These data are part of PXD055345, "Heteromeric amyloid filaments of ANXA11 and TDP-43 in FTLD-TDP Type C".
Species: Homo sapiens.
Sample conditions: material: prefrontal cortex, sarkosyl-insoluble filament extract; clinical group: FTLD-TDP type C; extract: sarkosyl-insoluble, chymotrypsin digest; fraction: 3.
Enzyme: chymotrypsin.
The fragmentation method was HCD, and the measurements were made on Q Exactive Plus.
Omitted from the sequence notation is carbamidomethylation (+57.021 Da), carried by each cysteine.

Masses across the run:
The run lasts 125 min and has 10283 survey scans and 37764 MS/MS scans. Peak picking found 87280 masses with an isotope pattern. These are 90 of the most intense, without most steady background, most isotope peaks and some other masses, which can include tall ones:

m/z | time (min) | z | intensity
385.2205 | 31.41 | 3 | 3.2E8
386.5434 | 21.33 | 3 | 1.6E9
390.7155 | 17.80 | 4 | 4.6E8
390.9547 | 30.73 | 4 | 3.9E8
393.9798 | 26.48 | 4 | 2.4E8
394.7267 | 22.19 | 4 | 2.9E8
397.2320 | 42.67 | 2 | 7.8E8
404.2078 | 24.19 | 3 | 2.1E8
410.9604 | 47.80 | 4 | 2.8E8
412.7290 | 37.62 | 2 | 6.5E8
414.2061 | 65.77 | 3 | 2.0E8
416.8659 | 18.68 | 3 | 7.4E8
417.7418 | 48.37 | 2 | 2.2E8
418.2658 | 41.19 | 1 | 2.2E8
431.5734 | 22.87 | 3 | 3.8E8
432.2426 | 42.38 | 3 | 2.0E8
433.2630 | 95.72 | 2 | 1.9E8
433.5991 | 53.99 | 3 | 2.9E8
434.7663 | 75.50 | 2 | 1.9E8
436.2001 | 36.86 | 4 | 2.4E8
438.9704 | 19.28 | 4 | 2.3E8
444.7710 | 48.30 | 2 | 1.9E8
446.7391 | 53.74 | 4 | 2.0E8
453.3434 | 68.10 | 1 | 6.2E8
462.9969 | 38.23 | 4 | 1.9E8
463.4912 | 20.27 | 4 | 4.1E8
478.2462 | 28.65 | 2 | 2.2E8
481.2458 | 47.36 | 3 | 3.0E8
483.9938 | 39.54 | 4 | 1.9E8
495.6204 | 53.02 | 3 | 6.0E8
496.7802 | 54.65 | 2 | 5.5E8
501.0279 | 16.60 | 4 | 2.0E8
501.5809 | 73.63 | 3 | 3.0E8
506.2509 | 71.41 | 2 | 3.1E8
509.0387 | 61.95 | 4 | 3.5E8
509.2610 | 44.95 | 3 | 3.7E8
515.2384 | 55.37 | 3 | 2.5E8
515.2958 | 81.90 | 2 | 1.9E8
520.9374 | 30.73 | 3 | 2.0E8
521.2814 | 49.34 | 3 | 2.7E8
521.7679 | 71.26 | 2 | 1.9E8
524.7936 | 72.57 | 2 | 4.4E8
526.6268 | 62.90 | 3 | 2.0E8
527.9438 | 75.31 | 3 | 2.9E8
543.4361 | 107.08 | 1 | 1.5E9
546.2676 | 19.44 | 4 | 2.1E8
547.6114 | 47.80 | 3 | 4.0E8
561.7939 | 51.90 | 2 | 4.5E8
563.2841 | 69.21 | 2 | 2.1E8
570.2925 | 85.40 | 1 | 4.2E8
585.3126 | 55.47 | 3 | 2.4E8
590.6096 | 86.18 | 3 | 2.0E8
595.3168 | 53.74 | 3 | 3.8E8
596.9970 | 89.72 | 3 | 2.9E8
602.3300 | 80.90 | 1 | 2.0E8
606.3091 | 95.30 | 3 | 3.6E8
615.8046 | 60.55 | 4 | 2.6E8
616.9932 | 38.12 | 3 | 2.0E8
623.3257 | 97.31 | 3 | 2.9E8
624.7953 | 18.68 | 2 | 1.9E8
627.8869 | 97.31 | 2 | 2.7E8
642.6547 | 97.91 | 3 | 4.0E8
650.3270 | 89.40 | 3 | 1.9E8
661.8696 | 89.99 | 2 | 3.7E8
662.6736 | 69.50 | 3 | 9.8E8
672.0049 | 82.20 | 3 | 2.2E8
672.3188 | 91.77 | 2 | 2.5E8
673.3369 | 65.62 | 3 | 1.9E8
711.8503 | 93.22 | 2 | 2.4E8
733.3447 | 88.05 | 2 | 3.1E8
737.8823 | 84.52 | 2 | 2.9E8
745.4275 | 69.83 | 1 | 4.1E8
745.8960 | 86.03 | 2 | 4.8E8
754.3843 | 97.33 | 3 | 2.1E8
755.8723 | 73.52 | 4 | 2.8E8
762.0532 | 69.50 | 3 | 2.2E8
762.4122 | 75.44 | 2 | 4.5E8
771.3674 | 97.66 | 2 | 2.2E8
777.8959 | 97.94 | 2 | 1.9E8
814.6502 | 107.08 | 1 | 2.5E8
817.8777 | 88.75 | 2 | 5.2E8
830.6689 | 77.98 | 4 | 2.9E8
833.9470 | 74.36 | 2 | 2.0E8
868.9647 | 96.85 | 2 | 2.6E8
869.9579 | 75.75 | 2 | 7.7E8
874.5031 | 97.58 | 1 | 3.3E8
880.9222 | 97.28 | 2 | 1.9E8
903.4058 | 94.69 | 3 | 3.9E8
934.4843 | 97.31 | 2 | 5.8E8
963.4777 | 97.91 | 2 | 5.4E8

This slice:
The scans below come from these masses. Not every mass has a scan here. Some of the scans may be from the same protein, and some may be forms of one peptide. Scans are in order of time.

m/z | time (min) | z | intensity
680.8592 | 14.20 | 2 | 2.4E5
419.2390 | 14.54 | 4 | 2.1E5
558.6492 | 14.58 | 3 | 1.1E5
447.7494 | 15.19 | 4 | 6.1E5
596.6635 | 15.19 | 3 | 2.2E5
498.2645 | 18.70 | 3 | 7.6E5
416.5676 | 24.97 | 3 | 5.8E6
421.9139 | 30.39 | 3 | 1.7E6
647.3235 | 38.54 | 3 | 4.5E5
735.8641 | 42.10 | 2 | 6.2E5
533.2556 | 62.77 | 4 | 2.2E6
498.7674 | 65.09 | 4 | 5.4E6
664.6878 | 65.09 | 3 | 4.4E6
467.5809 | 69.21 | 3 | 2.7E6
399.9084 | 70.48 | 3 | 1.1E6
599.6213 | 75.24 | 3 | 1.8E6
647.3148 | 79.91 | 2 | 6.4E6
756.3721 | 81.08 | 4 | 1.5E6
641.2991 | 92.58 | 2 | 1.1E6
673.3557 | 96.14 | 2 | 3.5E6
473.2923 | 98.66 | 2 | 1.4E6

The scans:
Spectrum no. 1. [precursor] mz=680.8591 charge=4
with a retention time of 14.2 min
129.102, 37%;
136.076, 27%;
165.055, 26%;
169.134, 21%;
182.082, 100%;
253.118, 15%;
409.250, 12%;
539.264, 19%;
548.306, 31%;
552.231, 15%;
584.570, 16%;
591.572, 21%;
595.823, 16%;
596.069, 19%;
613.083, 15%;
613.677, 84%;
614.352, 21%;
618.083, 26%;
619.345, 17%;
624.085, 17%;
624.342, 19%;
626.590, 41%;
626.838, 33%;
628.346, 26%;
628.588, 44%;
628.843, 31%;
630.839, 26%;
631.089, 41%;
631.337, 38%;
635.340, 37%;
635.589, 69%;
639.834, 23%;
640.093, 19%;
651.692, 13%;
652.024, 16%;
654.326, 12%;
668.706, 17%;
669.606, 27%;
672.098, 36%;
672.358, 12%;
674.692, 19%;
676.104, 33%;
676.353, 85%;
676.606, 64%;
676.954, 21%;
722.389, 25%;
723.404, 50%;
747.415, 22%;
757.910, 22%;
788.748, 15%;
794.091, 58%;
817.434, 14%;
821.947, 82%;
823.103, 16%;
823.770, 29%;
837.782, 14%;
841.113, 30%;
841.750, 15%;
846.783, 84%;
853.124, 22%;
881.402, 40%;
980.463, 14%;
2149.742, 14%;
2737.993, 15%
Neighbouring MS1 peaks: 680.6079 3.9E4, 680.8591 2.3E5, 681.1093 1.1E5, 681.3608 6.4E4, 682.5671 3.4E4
Potential peptides:
1. SESRQEKSNRIKAKPVNSKPDSAY selected as M+1: fairly high, 90%
Protein: Fatty acid CoA ligase Acsl3 (ACSL3, O95573)
Assigned peaks: 136.076 is immonium Y, 182.082 is y1, 253.118 is y2, 539.264 is y10^2+, 548.306 is b14^3+, 552.231 is y5, 613.677 is b16^3+, 626.590 is y22^4+, 626.838 is y22^4+ iso1, 651.692 is b17^3+, 652.024 is b17^3+ iso1, 676.104 is p-18^4+, 676.353 is p-17^4+, 676.606 is p-17^4+ iso1, 722.389 is b12^2+, 723.404 is b19^3+, 757.910 is b13^2+, 794.091 is b21^3+, 821.947 is b14^2+, 823.103 is b22^3+, 846.783 is b23^3+, 881.402 is y8, 980.463 is y9

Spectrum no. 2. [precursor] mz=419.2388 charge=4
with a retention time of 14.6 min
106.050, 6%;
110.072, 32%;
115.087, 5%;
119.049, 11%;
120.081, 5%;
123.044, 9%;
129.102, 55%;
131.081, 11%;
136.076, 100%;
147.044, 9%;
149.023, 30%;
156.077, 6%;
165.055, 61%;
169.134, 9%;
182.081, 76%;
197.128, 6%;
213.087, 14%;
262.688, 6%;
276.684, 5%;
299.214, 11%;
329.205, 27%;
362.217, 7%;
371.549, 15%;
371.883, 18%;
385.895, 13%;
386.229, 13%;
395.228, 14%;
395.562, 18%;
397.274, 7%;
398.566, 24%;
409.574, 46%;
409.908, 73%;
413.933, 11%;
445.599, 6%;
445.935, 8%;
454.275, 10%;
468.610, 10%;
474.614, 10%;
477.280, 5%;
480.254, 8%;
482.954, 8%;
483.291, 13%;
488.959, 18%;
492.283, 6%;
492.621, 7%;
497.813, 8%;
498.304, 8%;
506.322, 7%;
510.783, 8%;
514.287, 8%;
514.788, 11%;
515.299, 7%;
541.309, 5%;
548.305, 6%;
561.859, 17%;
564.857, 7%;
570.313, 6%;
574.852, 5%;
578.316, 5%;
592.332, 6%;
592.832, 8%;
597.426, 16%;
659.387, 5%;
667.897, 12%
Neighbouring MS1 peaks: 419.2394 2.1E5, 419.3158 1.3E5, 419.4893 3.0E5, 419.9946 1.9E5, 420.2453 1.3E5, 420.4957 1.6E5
Potential peptides:
1. RIKAKPVNSKPDSAY: high, 99%
Protein: Fatty acid CoA ligase Acsl3 (ACSL3, O95573)
Assigned peaks: 136.076 is immonium Y, 182.081 is y1, 299.214 is b5^2+, 397.274 is b7^2+, 445.599 is b12^3+, 445.935 is b12^3+ iso1, 474.614 is b13^3+, 497.813 is b9^2+, 561.859 is b10^2+, 597.426 is b5, 659.387 is b12-17^2+, 667.897 is b12^2+

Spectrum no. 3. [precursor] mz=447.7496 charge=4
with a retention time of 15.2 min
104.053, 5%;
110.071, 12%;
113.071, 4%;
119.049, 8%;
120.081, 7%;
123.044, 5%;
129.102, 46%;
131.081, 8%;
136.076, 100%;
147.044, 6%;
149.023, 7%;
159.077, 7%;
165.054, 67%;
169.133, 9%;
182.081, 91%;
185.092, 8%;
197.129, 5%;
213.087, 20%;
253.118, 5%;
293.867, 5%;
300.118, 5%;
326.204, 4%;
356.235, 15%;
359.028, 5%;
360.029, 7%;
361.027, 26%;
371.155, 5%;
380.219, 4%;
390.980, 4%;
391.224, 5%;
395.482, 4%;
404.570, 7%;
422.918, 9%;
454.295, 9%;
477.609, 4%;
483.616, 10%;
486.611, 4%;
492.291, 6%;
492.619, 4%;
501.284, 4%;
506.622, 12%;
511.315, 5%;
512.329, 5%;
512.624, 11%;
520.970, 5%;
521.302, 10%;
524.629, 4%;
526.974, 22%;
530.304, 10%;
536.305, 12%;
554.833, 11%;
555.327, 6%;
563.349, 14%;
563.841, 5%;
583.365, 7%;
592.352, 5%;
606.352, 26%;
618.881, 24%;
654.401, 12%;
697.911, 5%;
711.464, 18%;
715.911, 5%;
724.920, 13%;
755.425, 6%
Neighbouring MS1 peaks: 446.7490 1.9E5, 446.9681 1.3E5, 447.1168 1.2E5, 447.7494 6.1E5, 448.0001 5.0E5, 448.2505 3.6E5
Relative to scan 2, the neutral mass is about 114.04 Da heavier. Recurring here: that scan's y1. Moved by the same mass, divided by the ion's charge: that scan's b5 to 711.464 (b6 here), b5^2+ to 356.235 (b6^2+ here), b7^2+ to 454.295 (b8^2+ here), b9^2+ to 554.833 (b10^2+ here), b10^2+ to 618.881 (b11^2+ here).
Potential peptides:
1. NRIKAKPVNSKPDSAY: high, 99%
Protein: Fatty acid CoA ligase Acsl3 (ACSL3, O95573)
Assigned peaks: 131.081 is internal-SA-28, 136.076 is immonium Y, 159.077 is internal-SA, 169.133 is internal-PV-28, 182.081 is y1, 185.092 is internal-PD-28, 197.129 is internal-PV, 213.087 is internal-PD, 253.118 is y2, 300.118 is internal-PDS, 356.235 is b6^2+, 371.155 is internal-PDSA, 454.295 is b8^2+, 483.616 is b13^3+, 511.315 is b9^2+, 512.329 is b4, 512.624 is b14^3+, 536.305 is b15^3+, 554.833 is b10^2+, 583.365 is b5, 618.881 is b11^2+, 711.464 is b6, 715.911 is b13-18^2+, 724.920 is b13^2+

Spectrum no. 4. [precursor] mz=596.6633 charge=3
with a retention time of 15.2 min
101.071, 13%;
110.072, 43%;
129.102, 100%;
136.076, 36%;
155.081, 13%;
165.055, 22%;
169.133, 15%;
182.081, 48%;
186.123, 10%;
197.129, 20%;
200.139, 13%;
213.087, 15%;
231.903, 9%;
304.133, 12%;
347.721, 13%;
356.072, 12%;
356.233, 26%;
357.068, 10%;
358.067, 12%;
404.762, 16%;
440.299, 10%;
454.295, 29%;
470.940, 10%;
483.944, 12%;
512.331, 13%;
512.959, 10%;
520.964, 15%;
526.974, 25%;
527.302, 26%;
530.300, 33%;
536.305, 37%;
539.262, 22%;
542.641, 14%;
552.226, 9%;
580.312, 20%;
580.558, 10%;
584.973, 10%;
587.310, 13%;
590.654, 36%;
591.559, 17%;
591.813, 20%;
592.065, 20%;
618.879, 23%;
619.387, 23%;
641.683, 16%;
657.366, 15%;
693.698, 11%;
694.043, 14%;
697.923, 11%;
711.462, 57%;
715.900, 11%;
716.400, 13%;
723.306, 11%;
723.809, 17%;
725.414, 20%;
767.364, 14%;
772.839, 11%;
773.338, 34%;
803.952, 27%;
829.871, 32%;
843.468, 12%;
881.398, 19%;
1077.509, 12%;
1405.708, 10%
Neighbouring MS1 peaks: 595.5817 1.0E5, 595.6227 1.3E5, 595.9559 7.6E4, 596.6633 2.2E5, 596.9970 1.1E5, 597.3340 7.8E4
Same neutral mass as scan 3, in a different charge state and at about the same time. The peaks in common include scan 3's b4, b6, b6^2+, b8^2+, b11^2+ and y1.
Potential peptides:
1. NRIKAKPVNSKPDSAY: fairly high, 90%
Protein: Fatty acid CoA ligase Acsl3 (ACSL3, O95573)
Assigned peaks: 136.076 is immonium Y, 182.081 is y1, 347.721 is b6-17^2+, 356.233 is b6^2+, 404.762 is b7^2+, 454.295 is b8^2+, 512.331 is b4, 539.262 is y10^2+, 552.226 is y5, 590.654 is p-18^3+, 618.879 is b11^2+, 711.462 is b6, 716.400 is b13-17^2+, 767.364 is y7, 803.952 is b15^2+, 881.398 is y8, 1077.509 is y10

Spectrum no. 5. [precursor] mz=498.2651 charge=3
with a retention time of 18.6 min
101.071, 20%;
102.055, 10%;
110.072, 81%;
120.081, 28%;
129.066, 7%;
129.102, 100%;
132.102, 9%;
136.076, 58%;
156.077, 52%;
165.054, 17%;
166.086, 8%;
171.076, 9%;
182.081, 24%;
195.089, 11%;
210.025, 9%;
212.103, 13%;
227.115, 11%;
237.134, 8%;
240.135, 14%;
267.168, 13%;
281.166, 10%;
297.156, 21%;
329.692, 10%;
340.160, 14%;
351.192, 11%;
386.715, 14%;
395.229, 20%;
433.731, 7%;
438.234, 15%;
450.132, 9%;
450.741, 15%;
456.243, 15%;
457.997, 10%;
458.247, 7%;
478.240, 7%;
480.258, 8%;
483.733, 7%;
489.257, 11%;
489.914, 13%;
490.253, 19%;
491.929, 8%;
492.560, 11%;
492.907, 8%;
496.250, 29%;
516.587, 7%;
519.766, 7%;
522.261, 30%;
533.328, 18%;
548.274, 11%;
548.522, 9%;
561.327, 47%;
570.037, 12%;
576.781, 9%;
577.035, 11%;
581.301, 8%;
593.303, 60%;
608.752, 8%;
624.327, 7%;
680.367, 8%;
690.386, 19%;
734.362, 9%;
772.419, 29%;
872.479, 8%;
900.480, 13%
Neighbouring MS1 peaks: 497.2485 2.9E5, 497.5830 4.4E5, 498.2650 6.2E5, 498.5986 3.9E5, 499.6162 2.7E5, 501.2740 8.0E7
Potential peptides:
1. GHRPIPNQPPTAAH: high, 99%
Protein: ATP-citrate synthase (ACLY, P53396)
Assigned peaks: 101.071 is immonium Q, 110.072 is immonium H, 156.077 is y1, 195.089 is b2, 227.115 is y2, 281.166 is b5^2+, 297.156 is y6^2+, 329.692 is b6^2+, 340.160 is internal-PNQ, 351.192 is b3, 386.715 is b7^2+, 438.234 is internal-PPTAA, 450.741 is b8^2+, 478.240 is y5-18, 496.250 is y5, 533.328 is a5, 561.327 is b5, 593.303 is y6, 772.419 is b7, 872.479 is a8, 900.480 is b8

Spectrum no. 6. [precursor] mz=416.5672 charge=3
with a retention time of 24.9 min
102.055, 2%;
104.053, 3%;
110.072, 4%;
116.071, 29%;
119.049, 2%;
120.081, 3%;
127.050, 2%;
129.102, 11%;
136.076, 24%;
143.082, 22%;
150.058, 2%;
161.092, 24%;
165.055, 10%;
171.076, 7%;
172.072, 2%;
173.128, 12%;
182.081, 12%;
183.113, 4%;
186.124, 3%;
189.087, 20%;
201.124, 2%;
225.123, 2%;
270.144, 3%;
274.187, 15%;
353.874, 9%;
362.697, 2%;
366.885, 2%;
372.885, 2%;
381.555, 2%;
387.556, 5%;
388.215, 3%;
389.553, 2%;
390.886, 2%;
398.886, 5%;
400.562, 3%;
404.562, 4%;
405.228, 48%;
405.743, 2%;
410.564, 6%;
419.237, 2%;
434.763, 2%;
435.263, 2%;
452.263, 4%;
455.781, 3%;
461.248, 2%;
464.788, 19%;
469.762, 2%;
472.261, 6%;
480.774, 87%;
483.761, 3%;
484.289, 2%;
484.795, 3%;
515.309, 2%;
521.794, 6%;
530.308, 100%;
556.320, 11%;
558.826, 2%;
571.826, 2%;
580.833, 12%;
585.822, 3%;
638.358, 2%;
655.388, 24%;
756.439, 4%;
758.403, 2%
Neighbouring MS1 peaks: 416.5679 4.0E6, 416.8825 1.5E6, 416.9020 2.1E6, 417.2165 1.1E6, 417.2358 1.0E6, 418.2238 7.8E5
Potential peptides:
1. STVGKVRDVRM: high, 99%
Protein: RNA-binding protein 39 (RBM39, Q14498)
Assigned peaks: 104.053 is immonium M, 150.058 is y1, 161.092 is a2, 171.076 is b2-18, 173.128 is internal-TV-28, 183.113 is internal-TV-18, 186.124 is internal-GK, 189.087 is b2, 201.124 is internal-TV, 270.144 is b3-18, 353.874 is y9^3+, 387.556 is y10^3+, 388.215 is y6^2+, 405.228 is y3, 410.564 is p-18^3+, 452.263 is y7^2+, 472.261 is y8-17^2+, 480.774 is y8^2+, 521.794 is y9-17^2+, 530.308 is y9^2+, 571.826 is y10-18^2+, 580.833 is y10^2+, 758.403 is y6-17

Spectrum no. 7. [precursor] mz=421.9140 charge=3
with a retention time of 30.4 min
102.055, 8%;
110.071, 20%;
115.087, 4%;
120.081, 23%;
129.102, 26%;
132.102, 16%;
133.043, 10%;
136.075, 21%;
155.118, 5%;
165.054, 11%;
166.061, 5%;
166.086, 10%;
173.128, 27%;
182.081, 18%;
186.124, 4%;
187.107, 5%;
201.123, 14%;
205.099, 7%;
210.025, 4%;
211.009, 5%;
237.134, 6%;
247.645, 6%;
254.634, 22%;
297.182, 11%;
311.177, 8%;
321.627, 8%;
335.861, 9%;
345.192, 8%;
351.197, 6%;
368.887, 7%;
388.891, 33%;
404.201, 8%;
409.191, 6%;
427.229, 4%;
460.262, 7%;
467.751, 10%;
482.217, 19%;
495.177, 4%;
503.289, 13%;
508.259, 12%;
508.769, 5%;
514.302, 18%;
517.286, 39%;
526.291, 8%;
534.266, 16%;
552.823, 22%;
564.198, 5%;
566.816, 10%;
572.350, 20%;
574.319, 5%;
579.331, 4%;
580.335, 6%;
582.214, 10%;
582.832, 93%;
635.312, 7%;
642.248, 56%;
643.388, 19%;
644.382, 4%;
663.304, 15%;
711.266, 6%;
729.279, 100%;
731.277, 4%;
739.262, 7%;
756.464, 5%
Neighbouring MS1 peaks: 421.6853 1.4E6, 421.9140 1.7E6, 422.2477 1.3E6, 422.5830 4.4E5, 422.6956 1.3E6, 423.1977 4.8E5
Potential peptides:
1. VHRDIAARNVL: fairly high, 90%
2. VHRDLAARNVL: very low, 10%
These differ only by I and L, which have the same mass.
Protein: Receptor tyrosine-protein kinase erbB-4 (ERBB4, Q15303) (or a close relative)
Assigned peaks for the first candidate: 110.071 is immonium H, 132.102 is y1, 237.134 is b2, 254.634 is b4^2+, 311.177 is b5^2+, 388.891 is y10^3+, 409.191 is internal-HRD, 460.262 is b8^2+, 508.259 is b4, 508.769 is b9-17^2+, 514.302 is y9^2+, 517.286 is b9^2+, 566.816 is b10^2+, 572.350 is y5, 574.319 is y10-17^2+, 582.832 is y10^2+, 643.388 is y6, 756.464 is y7

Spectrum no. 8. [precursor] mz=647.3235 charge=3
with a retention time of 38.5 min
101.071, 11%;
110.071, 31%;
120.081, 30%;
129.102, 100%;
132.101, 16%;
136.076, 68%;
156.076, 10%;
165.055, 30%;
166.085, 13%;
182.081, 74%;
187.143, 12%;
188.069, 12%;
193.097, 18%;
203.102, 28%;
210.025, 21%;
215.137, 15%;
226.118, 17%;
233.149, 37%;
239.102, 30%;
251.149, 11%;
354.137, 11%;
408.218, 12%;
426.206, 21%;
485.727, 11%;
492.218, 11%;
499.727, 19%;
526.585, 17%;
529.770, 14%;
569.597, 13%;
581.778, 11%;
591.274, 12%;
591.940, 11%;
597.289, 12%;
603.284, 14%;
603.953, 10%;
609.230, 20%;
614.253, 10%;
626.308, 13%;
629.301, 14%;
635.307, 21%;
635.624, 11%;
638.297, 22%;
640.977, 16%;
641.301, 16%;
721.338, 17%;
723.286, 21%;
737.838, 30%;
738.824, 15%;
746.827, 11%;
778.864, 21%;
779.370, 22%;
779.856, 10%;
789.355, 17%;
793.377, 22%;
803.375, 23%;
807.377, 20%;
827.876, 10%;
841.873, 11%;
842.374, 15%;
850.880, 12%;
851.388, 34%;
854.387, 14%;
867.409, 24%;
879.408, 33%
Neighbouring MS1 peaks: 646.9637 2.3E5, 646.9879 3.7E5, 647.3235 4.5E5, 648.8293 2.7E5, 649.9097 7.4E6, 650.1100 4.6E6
Potential peptides:
1. RYCENKFNDKHITTL selected as M+1: high, 99%
Protein: Ras-related protein Rab-21 (RAB21, Q9UL25)
Assigned peaks: 110.071 is immonium H, 120.081 is immonium F, 132.101 is y1, 136.076 is immonium Y, 215.137 is y2-18, 233.149 is y2, 499.727 is b7^2+, 614.253 is b9^2+, 640.977 is p-18^3+, 641.301 is p-17^3+, 723.286 is b5, 737.838 is b11-18^2+, 746.827 is b11^2+, 803.375 is b12^2+, 851.388 is b6

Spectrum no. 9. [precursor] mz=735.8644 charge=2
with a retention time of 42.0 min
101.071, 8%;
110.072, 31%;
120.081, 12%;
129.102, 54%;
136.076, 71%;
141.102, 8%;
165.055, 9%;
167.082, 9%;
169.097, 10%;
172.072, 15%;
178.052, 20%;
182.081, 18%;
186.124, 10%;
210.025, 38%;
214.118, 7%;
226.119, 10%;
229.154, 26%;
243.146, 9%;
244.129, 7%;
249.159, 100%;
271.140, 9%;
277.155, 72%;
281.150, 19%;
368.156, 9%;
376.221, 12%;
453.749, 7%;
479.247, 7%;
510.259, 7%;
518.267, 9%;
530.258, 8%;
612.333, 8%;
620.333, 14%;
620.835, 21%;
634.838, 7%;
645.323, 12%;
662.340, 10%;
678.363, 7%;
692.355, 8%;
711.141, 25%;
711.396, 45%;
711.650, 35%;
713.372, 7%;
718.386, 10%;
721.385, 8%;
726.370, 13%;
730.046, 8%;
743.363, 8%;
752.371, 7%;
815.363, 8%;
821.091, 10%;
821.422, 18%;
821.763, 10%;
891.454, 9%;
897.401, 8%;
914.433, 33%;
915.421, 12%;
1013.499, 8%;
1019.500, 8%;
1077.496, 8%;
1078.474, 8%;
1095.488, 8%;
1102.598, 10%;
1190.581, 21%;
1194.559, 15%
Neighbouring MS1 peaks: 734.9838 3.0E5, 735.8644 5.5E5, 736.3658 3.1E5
Potential peptides:
1. IYVDKNSAQGNVY: high, 99%
Protein: RNA-binding protein 39 (RBM39, Q14498)
Assigned peaks: 101.071 is immonium Q, 136.076 is immonium Y, 182.081 is y1, 249.159 is a2, 271.140 is internal-GNV, 277.155 is b2, 281.150 is y2, 376.221 is b3, 510.259 is b9^2+, 530.258 is b10-17^2+, 645.323 is b12^2+, 891.454 is b8, 1019.500 is b9, 1077.496 is y10-18, 1078.474 is y10-17, 1095.488 is y10, 1190.581 is b11, 1194.559 is y11

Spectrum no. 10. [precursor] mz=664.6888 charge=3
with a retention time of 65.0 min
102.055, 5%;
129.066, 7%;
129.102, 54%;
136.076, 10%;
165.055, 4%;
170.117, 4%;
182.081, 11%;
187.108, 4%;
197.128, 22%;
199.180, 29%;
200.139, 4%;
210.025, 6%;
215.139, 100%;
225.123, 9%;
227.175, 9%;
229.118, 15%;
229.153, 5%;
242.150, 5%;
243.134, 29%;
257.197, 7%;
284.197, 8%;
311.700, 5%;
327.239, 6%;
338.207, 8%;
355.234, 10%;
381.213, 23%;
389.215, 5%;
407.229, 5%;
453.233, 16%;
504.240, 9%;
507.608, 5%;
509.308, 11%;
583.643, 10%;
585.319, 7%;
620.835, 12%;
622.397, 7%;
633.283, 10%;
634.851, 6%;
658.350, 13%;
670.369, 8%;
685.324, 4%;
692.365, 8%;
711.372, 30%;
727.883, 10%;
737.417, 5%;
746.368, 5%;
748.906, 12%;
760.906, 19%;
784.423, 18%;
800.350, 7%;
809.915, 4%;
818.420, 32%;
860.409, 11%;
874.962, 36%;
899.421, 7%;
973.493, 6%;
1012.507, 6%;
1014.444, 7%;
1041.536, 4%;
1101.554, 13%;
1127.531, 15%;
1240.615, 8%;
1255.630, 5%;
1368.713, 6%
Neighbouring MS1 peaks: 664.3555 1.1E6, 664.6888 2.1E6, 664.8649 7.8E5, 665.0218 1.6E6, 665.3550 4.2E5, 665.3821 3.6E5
Potential peptides:
1. EILDVPRSASADDIKKAY selected as M+1: high, 99%
Protein: DnaJ homolog subfamily B member 2 (DNAJB2, P25686)
Assigned peaks: 102.055 is a1, 136.076 is immonium Y, 182.081 is y1, 197.128 is internal-VP, 199.180 is internal-IL-28, 200.139 is internal-KA, 215.139 is a2, 225.123 is b2-18, 227.175 is internal-IL, 229.118 is internal-LD, 243.134 is b2, 257.197 is internal-KK, 311.700 is y5^2+, 338.207 is b3-18, 381.213 is y3, 453.233 is b4-18, 509.308 is y4, 583.643 is y16^3+, 622.397 is y5, 658.350 is p-18^3+, 711.372 is y13^2+, 737.417 is y6, 760.906 is y14^2+, 809.915 is y15-17^2+, 818.420 is y15^2+, 874.962 is y16^2+

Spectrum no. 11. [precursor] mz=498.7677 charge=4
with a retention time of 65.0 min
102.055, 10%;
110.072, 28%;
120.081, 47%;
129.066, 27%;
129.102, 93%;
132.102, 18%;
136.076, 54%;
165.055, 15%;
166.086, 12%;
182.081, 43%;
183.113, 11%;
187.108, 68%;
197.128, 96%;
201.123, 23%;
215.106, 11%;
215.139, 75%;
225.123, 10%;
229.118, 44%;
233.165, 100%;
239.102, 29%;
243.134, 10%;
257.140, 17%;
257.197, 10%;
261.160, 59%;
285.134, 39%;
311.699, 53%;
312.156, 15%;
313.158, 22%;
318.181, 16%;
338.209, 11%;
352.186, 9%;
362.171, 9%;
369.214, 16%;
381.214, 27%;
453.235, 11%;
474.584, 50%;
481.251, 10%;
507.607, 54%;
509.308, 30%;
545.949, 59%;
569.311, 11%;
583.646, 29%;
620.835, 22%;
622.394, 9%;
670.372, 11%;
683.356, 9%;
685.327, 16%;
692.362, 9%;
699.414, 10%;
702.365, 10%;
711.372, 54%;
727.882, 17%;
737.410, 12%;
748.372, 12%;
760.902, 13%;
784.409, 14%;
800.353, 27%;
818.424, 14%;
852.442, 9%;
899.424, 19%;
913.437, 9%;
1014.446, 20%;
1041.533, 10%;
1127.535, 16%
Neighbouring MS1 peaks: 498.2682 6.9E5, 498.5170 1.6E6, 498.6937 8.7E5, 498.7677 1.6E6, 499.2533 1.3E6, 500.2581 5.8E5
Potential peptides:
1. EILDVPRSASADDIKKAY selected as M+1: high, 99%
Protein: DnaJ homolog subfamily B member 2 (DNAJB2, P25686)
Assigned peaks: 102.055 is a1, 136.076 is immonium Y, 182.081 is y1, 215.139 is a2, 225.123 is b2-18, 243.134 is b2, 311.699 is y5^2+, 312.156 is internal-DVP, 338.209 is b3-18, 369.214 is y6^2+, 381.214 is y3, 453.235 is b4-18, 474.584 is y13^3+, 507.607 is y14^3+, 509.308 is y4, 545.949 is y15^3+, 583.646 is y16^3+, 622.394 is y5, 685.327 is b13^2+, 702.365 is y13-18^2+, 711.372 is y13^2+, 760.902 is y14^2+, 818.424 is y15^2+, 852.442 is y7

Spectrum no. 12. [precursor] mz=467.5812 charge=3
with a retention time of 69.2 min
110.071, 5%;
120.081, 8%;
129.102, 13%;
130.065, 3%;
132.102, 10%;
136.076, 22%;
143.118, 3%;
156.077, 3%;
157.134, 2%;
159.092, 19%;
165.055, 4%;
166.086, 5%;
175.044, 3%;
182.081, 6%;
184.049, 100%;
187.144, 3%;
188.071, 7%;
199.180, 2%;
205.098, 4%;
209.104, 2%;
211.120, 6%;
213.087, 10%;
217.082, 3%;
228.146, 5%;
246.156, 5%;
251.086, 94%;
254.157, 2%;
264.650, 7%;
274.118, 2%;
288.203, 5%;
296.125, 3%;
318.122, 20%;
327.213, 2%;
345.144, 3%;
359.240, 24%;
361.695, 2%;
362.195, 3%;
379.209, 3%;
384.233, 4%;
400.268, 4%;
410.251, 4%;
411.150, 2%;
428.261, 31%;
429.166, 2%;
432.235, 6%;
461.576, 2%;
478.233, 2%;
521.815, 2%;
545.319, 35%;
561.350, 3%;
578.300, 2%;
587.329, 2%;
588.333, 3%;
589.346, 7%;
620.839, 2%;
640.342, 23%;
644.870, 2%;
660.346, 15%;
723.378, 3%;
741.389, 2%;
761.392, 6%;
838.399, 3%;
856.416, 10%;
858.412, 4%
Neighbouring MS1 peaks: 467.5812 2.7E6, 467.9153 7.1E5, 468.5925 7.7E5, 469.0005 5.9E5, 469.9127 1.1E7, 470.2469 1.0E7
Potential peptides:
1. ARVTPDTDWARL: high, 99%
Protein: ATP-citrate synthase (ACLY, P53396)
Assigned peaks: 132.102 is y1, 159.092 is immonium W, 211.120 is b2-17, 228.146 is b2, 254.157 is b5-18^2+, 264.650 is y4-17^2+, 288.203 is y2, 327.213 is b3, 359.240 is y3, 362.195 is b7-18^2+, 400.268 is a4, 410.251 is b4-18, 428.261 is b4, 461.576 is p-18^3+, 478.233 is y8-18^2+, 545.319 is y4, 640.342 is b6, 660.346 is y5, 723.378 is b7-18, 741.389 is b7, 761.392 is y6, 838.399 is b8-18, 856.416 is b8, 858.412 is y7-18

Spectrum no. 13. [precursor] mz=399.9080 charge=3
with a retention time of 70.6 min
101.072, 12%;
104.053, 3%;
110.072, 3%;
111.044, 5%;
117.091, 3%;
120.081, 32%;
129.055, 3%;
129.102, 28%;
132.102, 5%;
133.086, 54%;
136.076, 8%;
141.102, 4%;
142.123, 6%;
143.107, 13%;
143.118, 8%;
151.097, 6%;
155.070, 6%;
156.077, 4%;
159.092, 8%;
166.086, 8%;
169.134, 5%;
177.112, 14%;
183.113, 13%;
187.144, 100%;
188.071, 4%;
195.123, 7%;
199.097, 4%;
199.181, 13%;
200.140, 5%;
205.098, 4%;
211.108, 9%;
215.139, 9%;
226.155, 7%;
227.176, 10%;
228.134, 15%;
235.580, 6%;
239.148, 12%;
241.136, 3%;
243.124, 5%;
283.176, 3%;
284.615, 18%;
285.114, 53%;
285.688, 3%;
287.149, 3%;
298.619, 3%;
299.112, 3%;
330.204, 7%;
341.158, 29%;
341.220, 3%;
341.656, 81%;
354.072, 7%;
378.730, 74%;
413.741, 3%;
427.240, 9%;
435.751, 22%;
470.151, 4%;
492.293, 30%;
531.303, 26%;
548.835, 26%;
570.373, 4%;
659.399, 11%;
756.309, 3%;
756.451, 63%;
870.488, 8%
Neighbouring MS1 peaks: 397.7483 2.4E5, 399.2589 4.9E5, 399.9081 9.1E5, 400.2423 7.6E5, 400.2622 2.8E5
Potential peptides:
1. TLLNPKGRIW: high, 99%
Protein: ATP-citrate synthase (ACLY, P53396)
Assigned peaks: 159.092 is immonium W, 187.144 is a2, 199.181 is internal-LL-28, 200.140 is internal-LN-28, 205.098 is y1, 215.139 is b2, 226.155 is internal-PK, 227.176 is internal-LL, 228.134 is internal-LN, 283.176 is internal-PKG, 330.204 is y5^2+, 341.220 is internal-LLN, 378.730 is y6^2+, 427.240 is y7-17^2+, 435.751 is y7^2+, 492.293 is y8^2+, 531.303 is y4, 548.835 is y9^2+, 659.399 is y5, 756.451 is y6, 870.488 is y7

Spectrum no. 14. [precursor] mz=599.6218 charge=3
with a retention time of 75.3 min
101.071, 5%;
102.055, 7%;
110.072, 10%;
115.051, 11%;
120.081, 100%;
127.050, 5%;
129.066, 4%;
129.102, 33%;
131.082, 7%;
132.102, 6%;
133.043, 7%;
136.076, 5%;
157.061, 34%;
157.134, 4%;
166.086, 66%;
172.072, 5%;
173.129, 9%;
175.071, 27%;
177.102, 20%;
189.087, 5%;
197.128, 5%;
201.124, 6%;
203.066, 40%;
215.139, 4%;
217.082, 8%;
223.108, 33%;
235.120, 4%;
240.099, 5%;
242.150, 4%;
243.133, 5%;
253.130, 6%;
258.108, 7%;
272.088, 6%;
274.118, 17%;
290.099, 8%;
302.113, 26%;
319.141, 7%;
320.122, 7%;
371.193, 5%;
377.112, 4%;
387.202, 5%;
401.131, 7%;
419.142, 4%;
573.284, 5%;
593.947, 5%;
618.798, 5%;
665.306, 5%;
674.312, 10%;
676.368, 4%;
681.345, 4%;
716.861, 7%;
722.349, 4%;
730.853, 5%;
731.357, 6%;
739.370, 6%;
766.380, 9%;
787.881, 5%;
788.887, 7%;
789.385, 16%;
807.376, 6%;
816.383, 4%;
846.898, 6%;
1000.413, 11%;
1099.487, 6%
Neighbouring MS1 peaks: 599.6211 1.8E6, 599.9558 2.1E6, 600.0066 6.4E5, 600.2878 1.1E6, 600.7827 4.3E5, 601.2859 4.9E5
Potential peptides:
1. SDSECAKKALEQLNGF: fairly high, 90%
Protein: RNA-binding protein 39 (RBM39, Q14498)
Assigned peaks: 101.071 is immonium Q, 102.055 is immonium E, 120.081 is immonium F, 133.043 is immonium C(cam), 166.086 is y1, 172.072 is internal-NG, 175.071 is a2, 189.087 is internal-SE-28, 203.066 is b2, 215.139 is internal-LE-28, 217.082 is internal-SE, 223.108 is y2, 240.099 is internal-EQ-18, 242.150 is internal-QL, 243.133 is internal-LE, 258.108 is internal-EQ, 272.088 is b3-18, 290.099 is b3, 319.141 is y3-18, 320.122 is y3-17, 371.193 is internal-LEQ, 377.112 is internal-SEC, 401.131 is b4-18, 419.142 is b4, 593.947 is p-17^3+, 665.306 is b12-18^2+, 674.312 is b12^2+, 681.345 is y12-17^2+, 722.349 is b13-17^2+, 730.853 is b13^2+, 731.357 is b13^2+ iso1, 787.881 is b14^2+, 788.887 is y14-18^2+, 789.385 is y14-17^2+, 807.376 is b15-18^2+, 816.383 is b15^2+, 846.898 is y15-17^2+

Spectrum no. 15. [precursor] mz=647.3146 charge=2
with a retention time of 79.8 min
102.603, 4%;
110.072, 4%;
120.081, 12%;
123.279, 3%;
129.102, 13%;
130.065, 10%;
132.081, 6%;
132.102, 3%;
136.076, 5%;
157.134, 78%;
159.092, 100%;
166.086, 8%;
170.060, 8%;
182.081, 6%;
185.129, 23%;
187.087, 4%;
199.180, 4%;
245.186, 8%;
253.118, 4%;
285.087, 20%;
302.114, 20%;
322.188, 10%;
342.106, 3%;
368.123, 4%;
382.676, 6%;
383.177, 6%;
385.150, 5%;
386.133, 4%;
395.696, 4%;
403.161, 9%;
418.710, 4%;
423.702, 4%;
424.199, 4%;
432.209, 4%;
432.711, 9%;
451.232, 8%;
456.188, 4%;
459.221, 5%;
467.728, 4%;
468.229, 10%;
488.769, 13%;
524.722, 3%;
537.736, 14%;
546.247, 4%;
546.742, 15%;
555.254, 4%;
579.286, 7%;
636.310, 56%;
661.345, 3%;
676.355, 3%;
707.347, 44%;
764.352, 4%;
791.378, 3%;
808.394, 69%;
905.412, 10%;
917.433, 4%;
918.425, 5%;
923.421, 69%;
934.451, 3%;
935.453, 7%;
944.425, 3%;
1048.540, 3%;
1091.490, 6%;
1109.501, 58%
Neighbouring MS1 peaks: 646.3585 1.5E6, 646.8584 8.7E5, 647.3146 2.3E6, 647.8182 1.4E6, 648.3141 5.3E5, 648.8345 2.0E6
Potential peptides:
1. AIWDTAGQERF: high, 99%
Protein: Ras-related protein Rab-21 (RAB21, Q9UL25) (or a close relative)
Assigned peaks: 120.081 is immonium F, 157.134 is a2, 159.092 is immonium W, 166.086 is y1, 185.129 is b2, 302.114 is internal-WD, 322.188 is y2, 385.150 is internal-WDT-18, 395.696 is y7-18^2+, 403.161 is internal-WDT, 451.232 is y3, 468.229 is b4-18, 546.247 is y9-18^2+, 546.742 is y9-17^2+, 555.254 is y9^2+, 579.286 is y4, 636.310 is y5, 707.347 is y6, 808.394 is y7, 905.412 is y8-18, 923.421 is y8, 1091.490 is y9-18, 1109.501 is y9

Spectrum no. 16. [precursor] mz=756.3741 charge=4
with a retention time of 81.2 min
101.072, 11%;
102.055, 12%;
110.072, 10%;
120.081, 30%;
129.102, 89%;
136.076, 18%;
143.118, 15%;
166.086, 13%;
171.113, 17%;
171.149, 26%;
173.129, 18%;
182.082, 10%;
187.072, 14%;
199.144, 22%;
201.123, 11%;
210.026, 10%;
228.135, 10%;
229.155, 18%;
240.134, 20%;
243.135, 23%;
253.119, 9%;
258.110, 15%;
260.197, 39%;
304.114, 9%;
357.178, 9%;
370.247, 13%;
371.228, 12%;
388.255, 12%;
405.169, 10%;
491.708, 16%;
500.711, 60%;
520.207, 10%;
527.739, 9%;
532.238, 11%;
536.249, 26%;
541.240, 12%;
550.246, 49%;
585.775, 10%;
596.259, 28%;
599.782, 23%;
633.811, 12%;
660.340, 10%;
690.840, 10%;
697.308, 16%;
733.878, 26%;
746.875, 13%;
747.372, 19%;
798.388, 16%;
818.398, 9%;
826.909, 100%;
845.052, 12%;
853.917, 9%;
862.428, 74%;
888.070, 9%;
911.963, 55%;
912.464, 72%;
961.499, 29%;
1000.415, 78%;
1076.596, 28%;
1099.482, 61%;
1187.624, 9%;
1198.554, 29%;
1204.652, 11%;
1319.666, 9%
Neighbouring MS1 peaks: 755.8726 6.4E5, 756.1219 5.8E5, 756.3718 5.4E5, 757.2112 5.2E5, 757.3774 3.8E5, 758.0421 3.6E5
Potential peptides: no peptide assigned

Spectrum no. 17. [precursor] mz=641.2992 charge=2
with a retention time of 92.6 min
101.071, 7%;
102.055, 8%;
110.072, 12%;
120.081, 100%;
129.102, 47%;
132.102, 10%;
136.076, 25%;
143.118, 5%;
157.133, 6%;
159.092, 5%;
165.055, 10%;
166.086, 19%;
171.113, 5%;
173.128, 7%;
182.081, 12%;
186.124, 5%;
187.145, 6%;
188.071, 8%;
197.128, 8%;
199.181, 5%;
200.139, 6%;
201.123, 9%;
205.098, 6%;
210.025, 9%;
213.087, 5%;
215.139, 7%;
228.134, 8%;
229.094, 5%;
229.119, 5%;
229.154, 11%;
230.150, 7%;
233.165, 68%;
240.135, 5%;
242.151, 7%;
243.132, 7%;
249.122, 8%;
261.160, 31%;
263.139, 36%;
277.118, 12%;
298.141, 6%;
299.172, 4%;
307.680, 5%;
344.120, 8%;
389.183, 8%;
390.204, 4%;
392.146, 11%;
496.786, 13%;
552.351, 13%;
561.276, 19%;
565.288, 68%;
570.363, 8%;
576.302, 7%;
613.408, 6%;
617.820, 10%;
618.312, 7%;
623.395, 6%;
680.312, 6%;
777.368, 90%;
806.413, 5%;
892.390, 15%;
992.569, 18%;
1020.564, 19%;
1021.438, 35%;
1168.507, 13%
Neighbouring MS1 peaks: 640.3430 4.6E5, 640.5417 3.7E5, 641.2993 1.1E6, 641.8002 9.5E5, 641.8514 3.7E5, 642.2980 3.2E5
Potential peptides:
1. IFEDPDWRGF: high, 99%
Protein: Protein HID1 (HID1, Q8IV36)
Assigned peaks: 102.055 is immonium E, 120.081 is immonium F, 159.092 is immonium W, 166.086 is y1, 205.098 is y2-18, 213.087 is internal-DP, 233.165 is a2, 249.122 is internal-FE-28, 261.160 is b2, 277.118 is internal-FE, 389.183 is y6^2+, 390.204 is b3, 392.146 is internal-FED, 565.288 is y4, 680.312 is y5, 777.368 is y6, 892.390 is y7, 1021.438 is y8, 1168.507 is y9

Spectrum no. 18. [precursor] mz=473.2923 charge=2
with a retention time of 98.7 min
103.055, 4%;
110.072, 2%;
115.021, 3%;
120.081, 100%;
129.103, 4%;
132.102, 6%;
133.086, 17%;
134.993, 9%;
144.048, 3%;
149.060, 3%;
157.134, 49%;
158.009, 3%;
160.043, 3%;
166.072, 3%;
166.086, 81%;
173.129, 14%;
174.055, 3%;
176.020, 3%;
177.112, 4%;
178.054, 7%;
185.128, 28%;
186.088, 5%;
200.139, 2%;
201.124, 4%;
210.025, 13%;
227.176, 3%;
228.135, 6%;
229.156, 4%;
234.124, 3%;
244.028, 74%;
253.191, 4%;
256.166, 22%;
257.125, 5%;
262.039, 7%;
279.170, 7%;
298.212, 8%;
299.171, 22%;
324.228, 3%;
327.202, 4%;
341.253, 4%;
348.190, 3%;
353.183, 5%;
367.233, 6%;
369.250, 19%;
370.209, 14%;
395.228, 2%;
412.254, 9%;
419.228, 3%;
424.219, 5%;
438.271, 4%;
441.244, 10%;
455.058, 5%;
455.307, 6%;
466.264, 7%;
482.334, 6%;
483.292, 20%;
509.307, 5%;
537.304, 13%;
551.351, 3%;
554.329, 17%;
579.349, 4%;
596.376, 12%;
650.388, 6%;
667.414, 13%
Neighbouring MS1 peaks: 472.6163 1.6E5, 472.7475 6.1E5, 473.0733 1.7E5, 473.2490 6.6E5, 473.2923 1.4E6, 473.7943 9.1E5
Potential peptides:
1. AIALINALF: fairly high, 90%
Protein: Engulfment and cell motility protein 2 (ELMO2, Q96JJ3)
Assigned peaks: 120.081 is immonium F, 157.134 is a2, 166.086 is y1, 185.128 is b2, 186.088 is internal-NA, 200.139 is internal-IN-28, 227.176 is internal-LI, 228.135 is internal-IN, 256.166 is b3, 279.170 is y2, 298.212 is internal-IAL, 299.171 is internal-INA, 341.253 is a4, 369.250 is b4, 412.254 is internal-ALIN, 482.334 is b5, 579.349 is b6-17, 596.376 is b6, 650.388 is b7-17, 667.414 is b7

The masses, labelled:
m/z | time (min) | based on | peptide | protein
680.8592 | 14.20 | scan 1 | SESRQEKSNRIKAKPVNSKPDSAY selected as M+1 | ACSL3
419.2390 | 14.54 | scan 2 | RIKAKPVNSKPDSAY | ACSL3
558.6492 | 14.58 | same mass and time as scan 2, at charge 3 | RIKAKPVNSKPDSAY | ACSL3
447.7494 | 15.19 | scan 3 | NRIKAKPVNSKPDSAY | ACSL3
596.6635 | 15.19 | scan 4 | NRIKAKPVNSKPDSAY | ACSL3
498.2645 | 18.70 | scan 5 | GHRPIPNQPPTAAH | ACLY
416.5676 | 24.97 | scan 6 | STVGKVRDVRM | RBM39
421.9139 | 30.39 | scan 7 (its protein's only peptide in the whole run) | VHRDIAARNVL | ERBB4 (or a close relative) (rests on one peptide)
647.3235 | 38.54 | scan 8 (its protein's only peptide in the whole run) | RYCENKFNDKHITTL selected as M+1 | RAB21 (rests on one peptide)
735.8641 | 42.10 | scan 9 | IYVDKNSAQGNVY | RBM39
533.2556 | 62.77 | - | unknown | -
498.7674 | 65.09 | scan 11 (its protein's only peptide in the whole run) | EILDVPRSASADDIKKAY selected as M+1 | DNAJB2 (rests on one peptide)
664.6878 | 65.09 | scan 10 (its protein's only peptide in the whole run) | EILDVPRSASADDIKKAY selected as M+1 | DNAJB2 (rests on one peptide)
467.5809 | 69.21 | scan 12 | ARVTPDTDWARL | ACLY
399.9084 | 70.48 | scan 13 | TLLNPKGRIW | ACLY
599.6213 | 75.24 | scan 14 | SDSECAKKALEQLNGF | RBM39
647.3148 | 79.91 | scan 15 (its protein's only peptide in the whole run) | AIWDTAGQERF | RAB21 (or a close relative) (rests on one peptide)
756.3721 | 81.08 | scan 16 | unknown | -
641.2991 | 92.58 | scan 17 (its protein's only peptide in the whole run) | IFEDPDWRGF | HID1 (rests on one peptide)
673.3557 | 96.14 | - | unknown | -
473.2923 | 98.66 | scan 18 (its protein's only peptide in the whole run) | AIALINALF | ELMO2 (rests on one peptide)

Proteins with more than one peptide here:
- Scans 1, 2, 3 and 4: 3 peptides of Fatty acid CoA ligase Acsl3 (ACSL3, O95573). These scans cover residues 45-68 of its 720 residues.
- Scans 5, 12 and 13: 3 peptides of ATP-citrate synthase (ACLY, P53396). These scans cover residues 32-43, 267-276 and 420-433 of its 1101 residues.
- Scans 6, 9 and 14: 3 peptides of RNA-binding protein 39 (RBM39, Q14498). These scans cover residues 174-184, 299-314 and 463-475 of its 530 residues.
- Scans 8 and 15: 2 peptides of Ras-related protein Rab-21 (RAB21, Q9UL25). These scans cover residues 38-52 and 71-81 of its 225 residues. 1 of the peptides could also come from a close relative.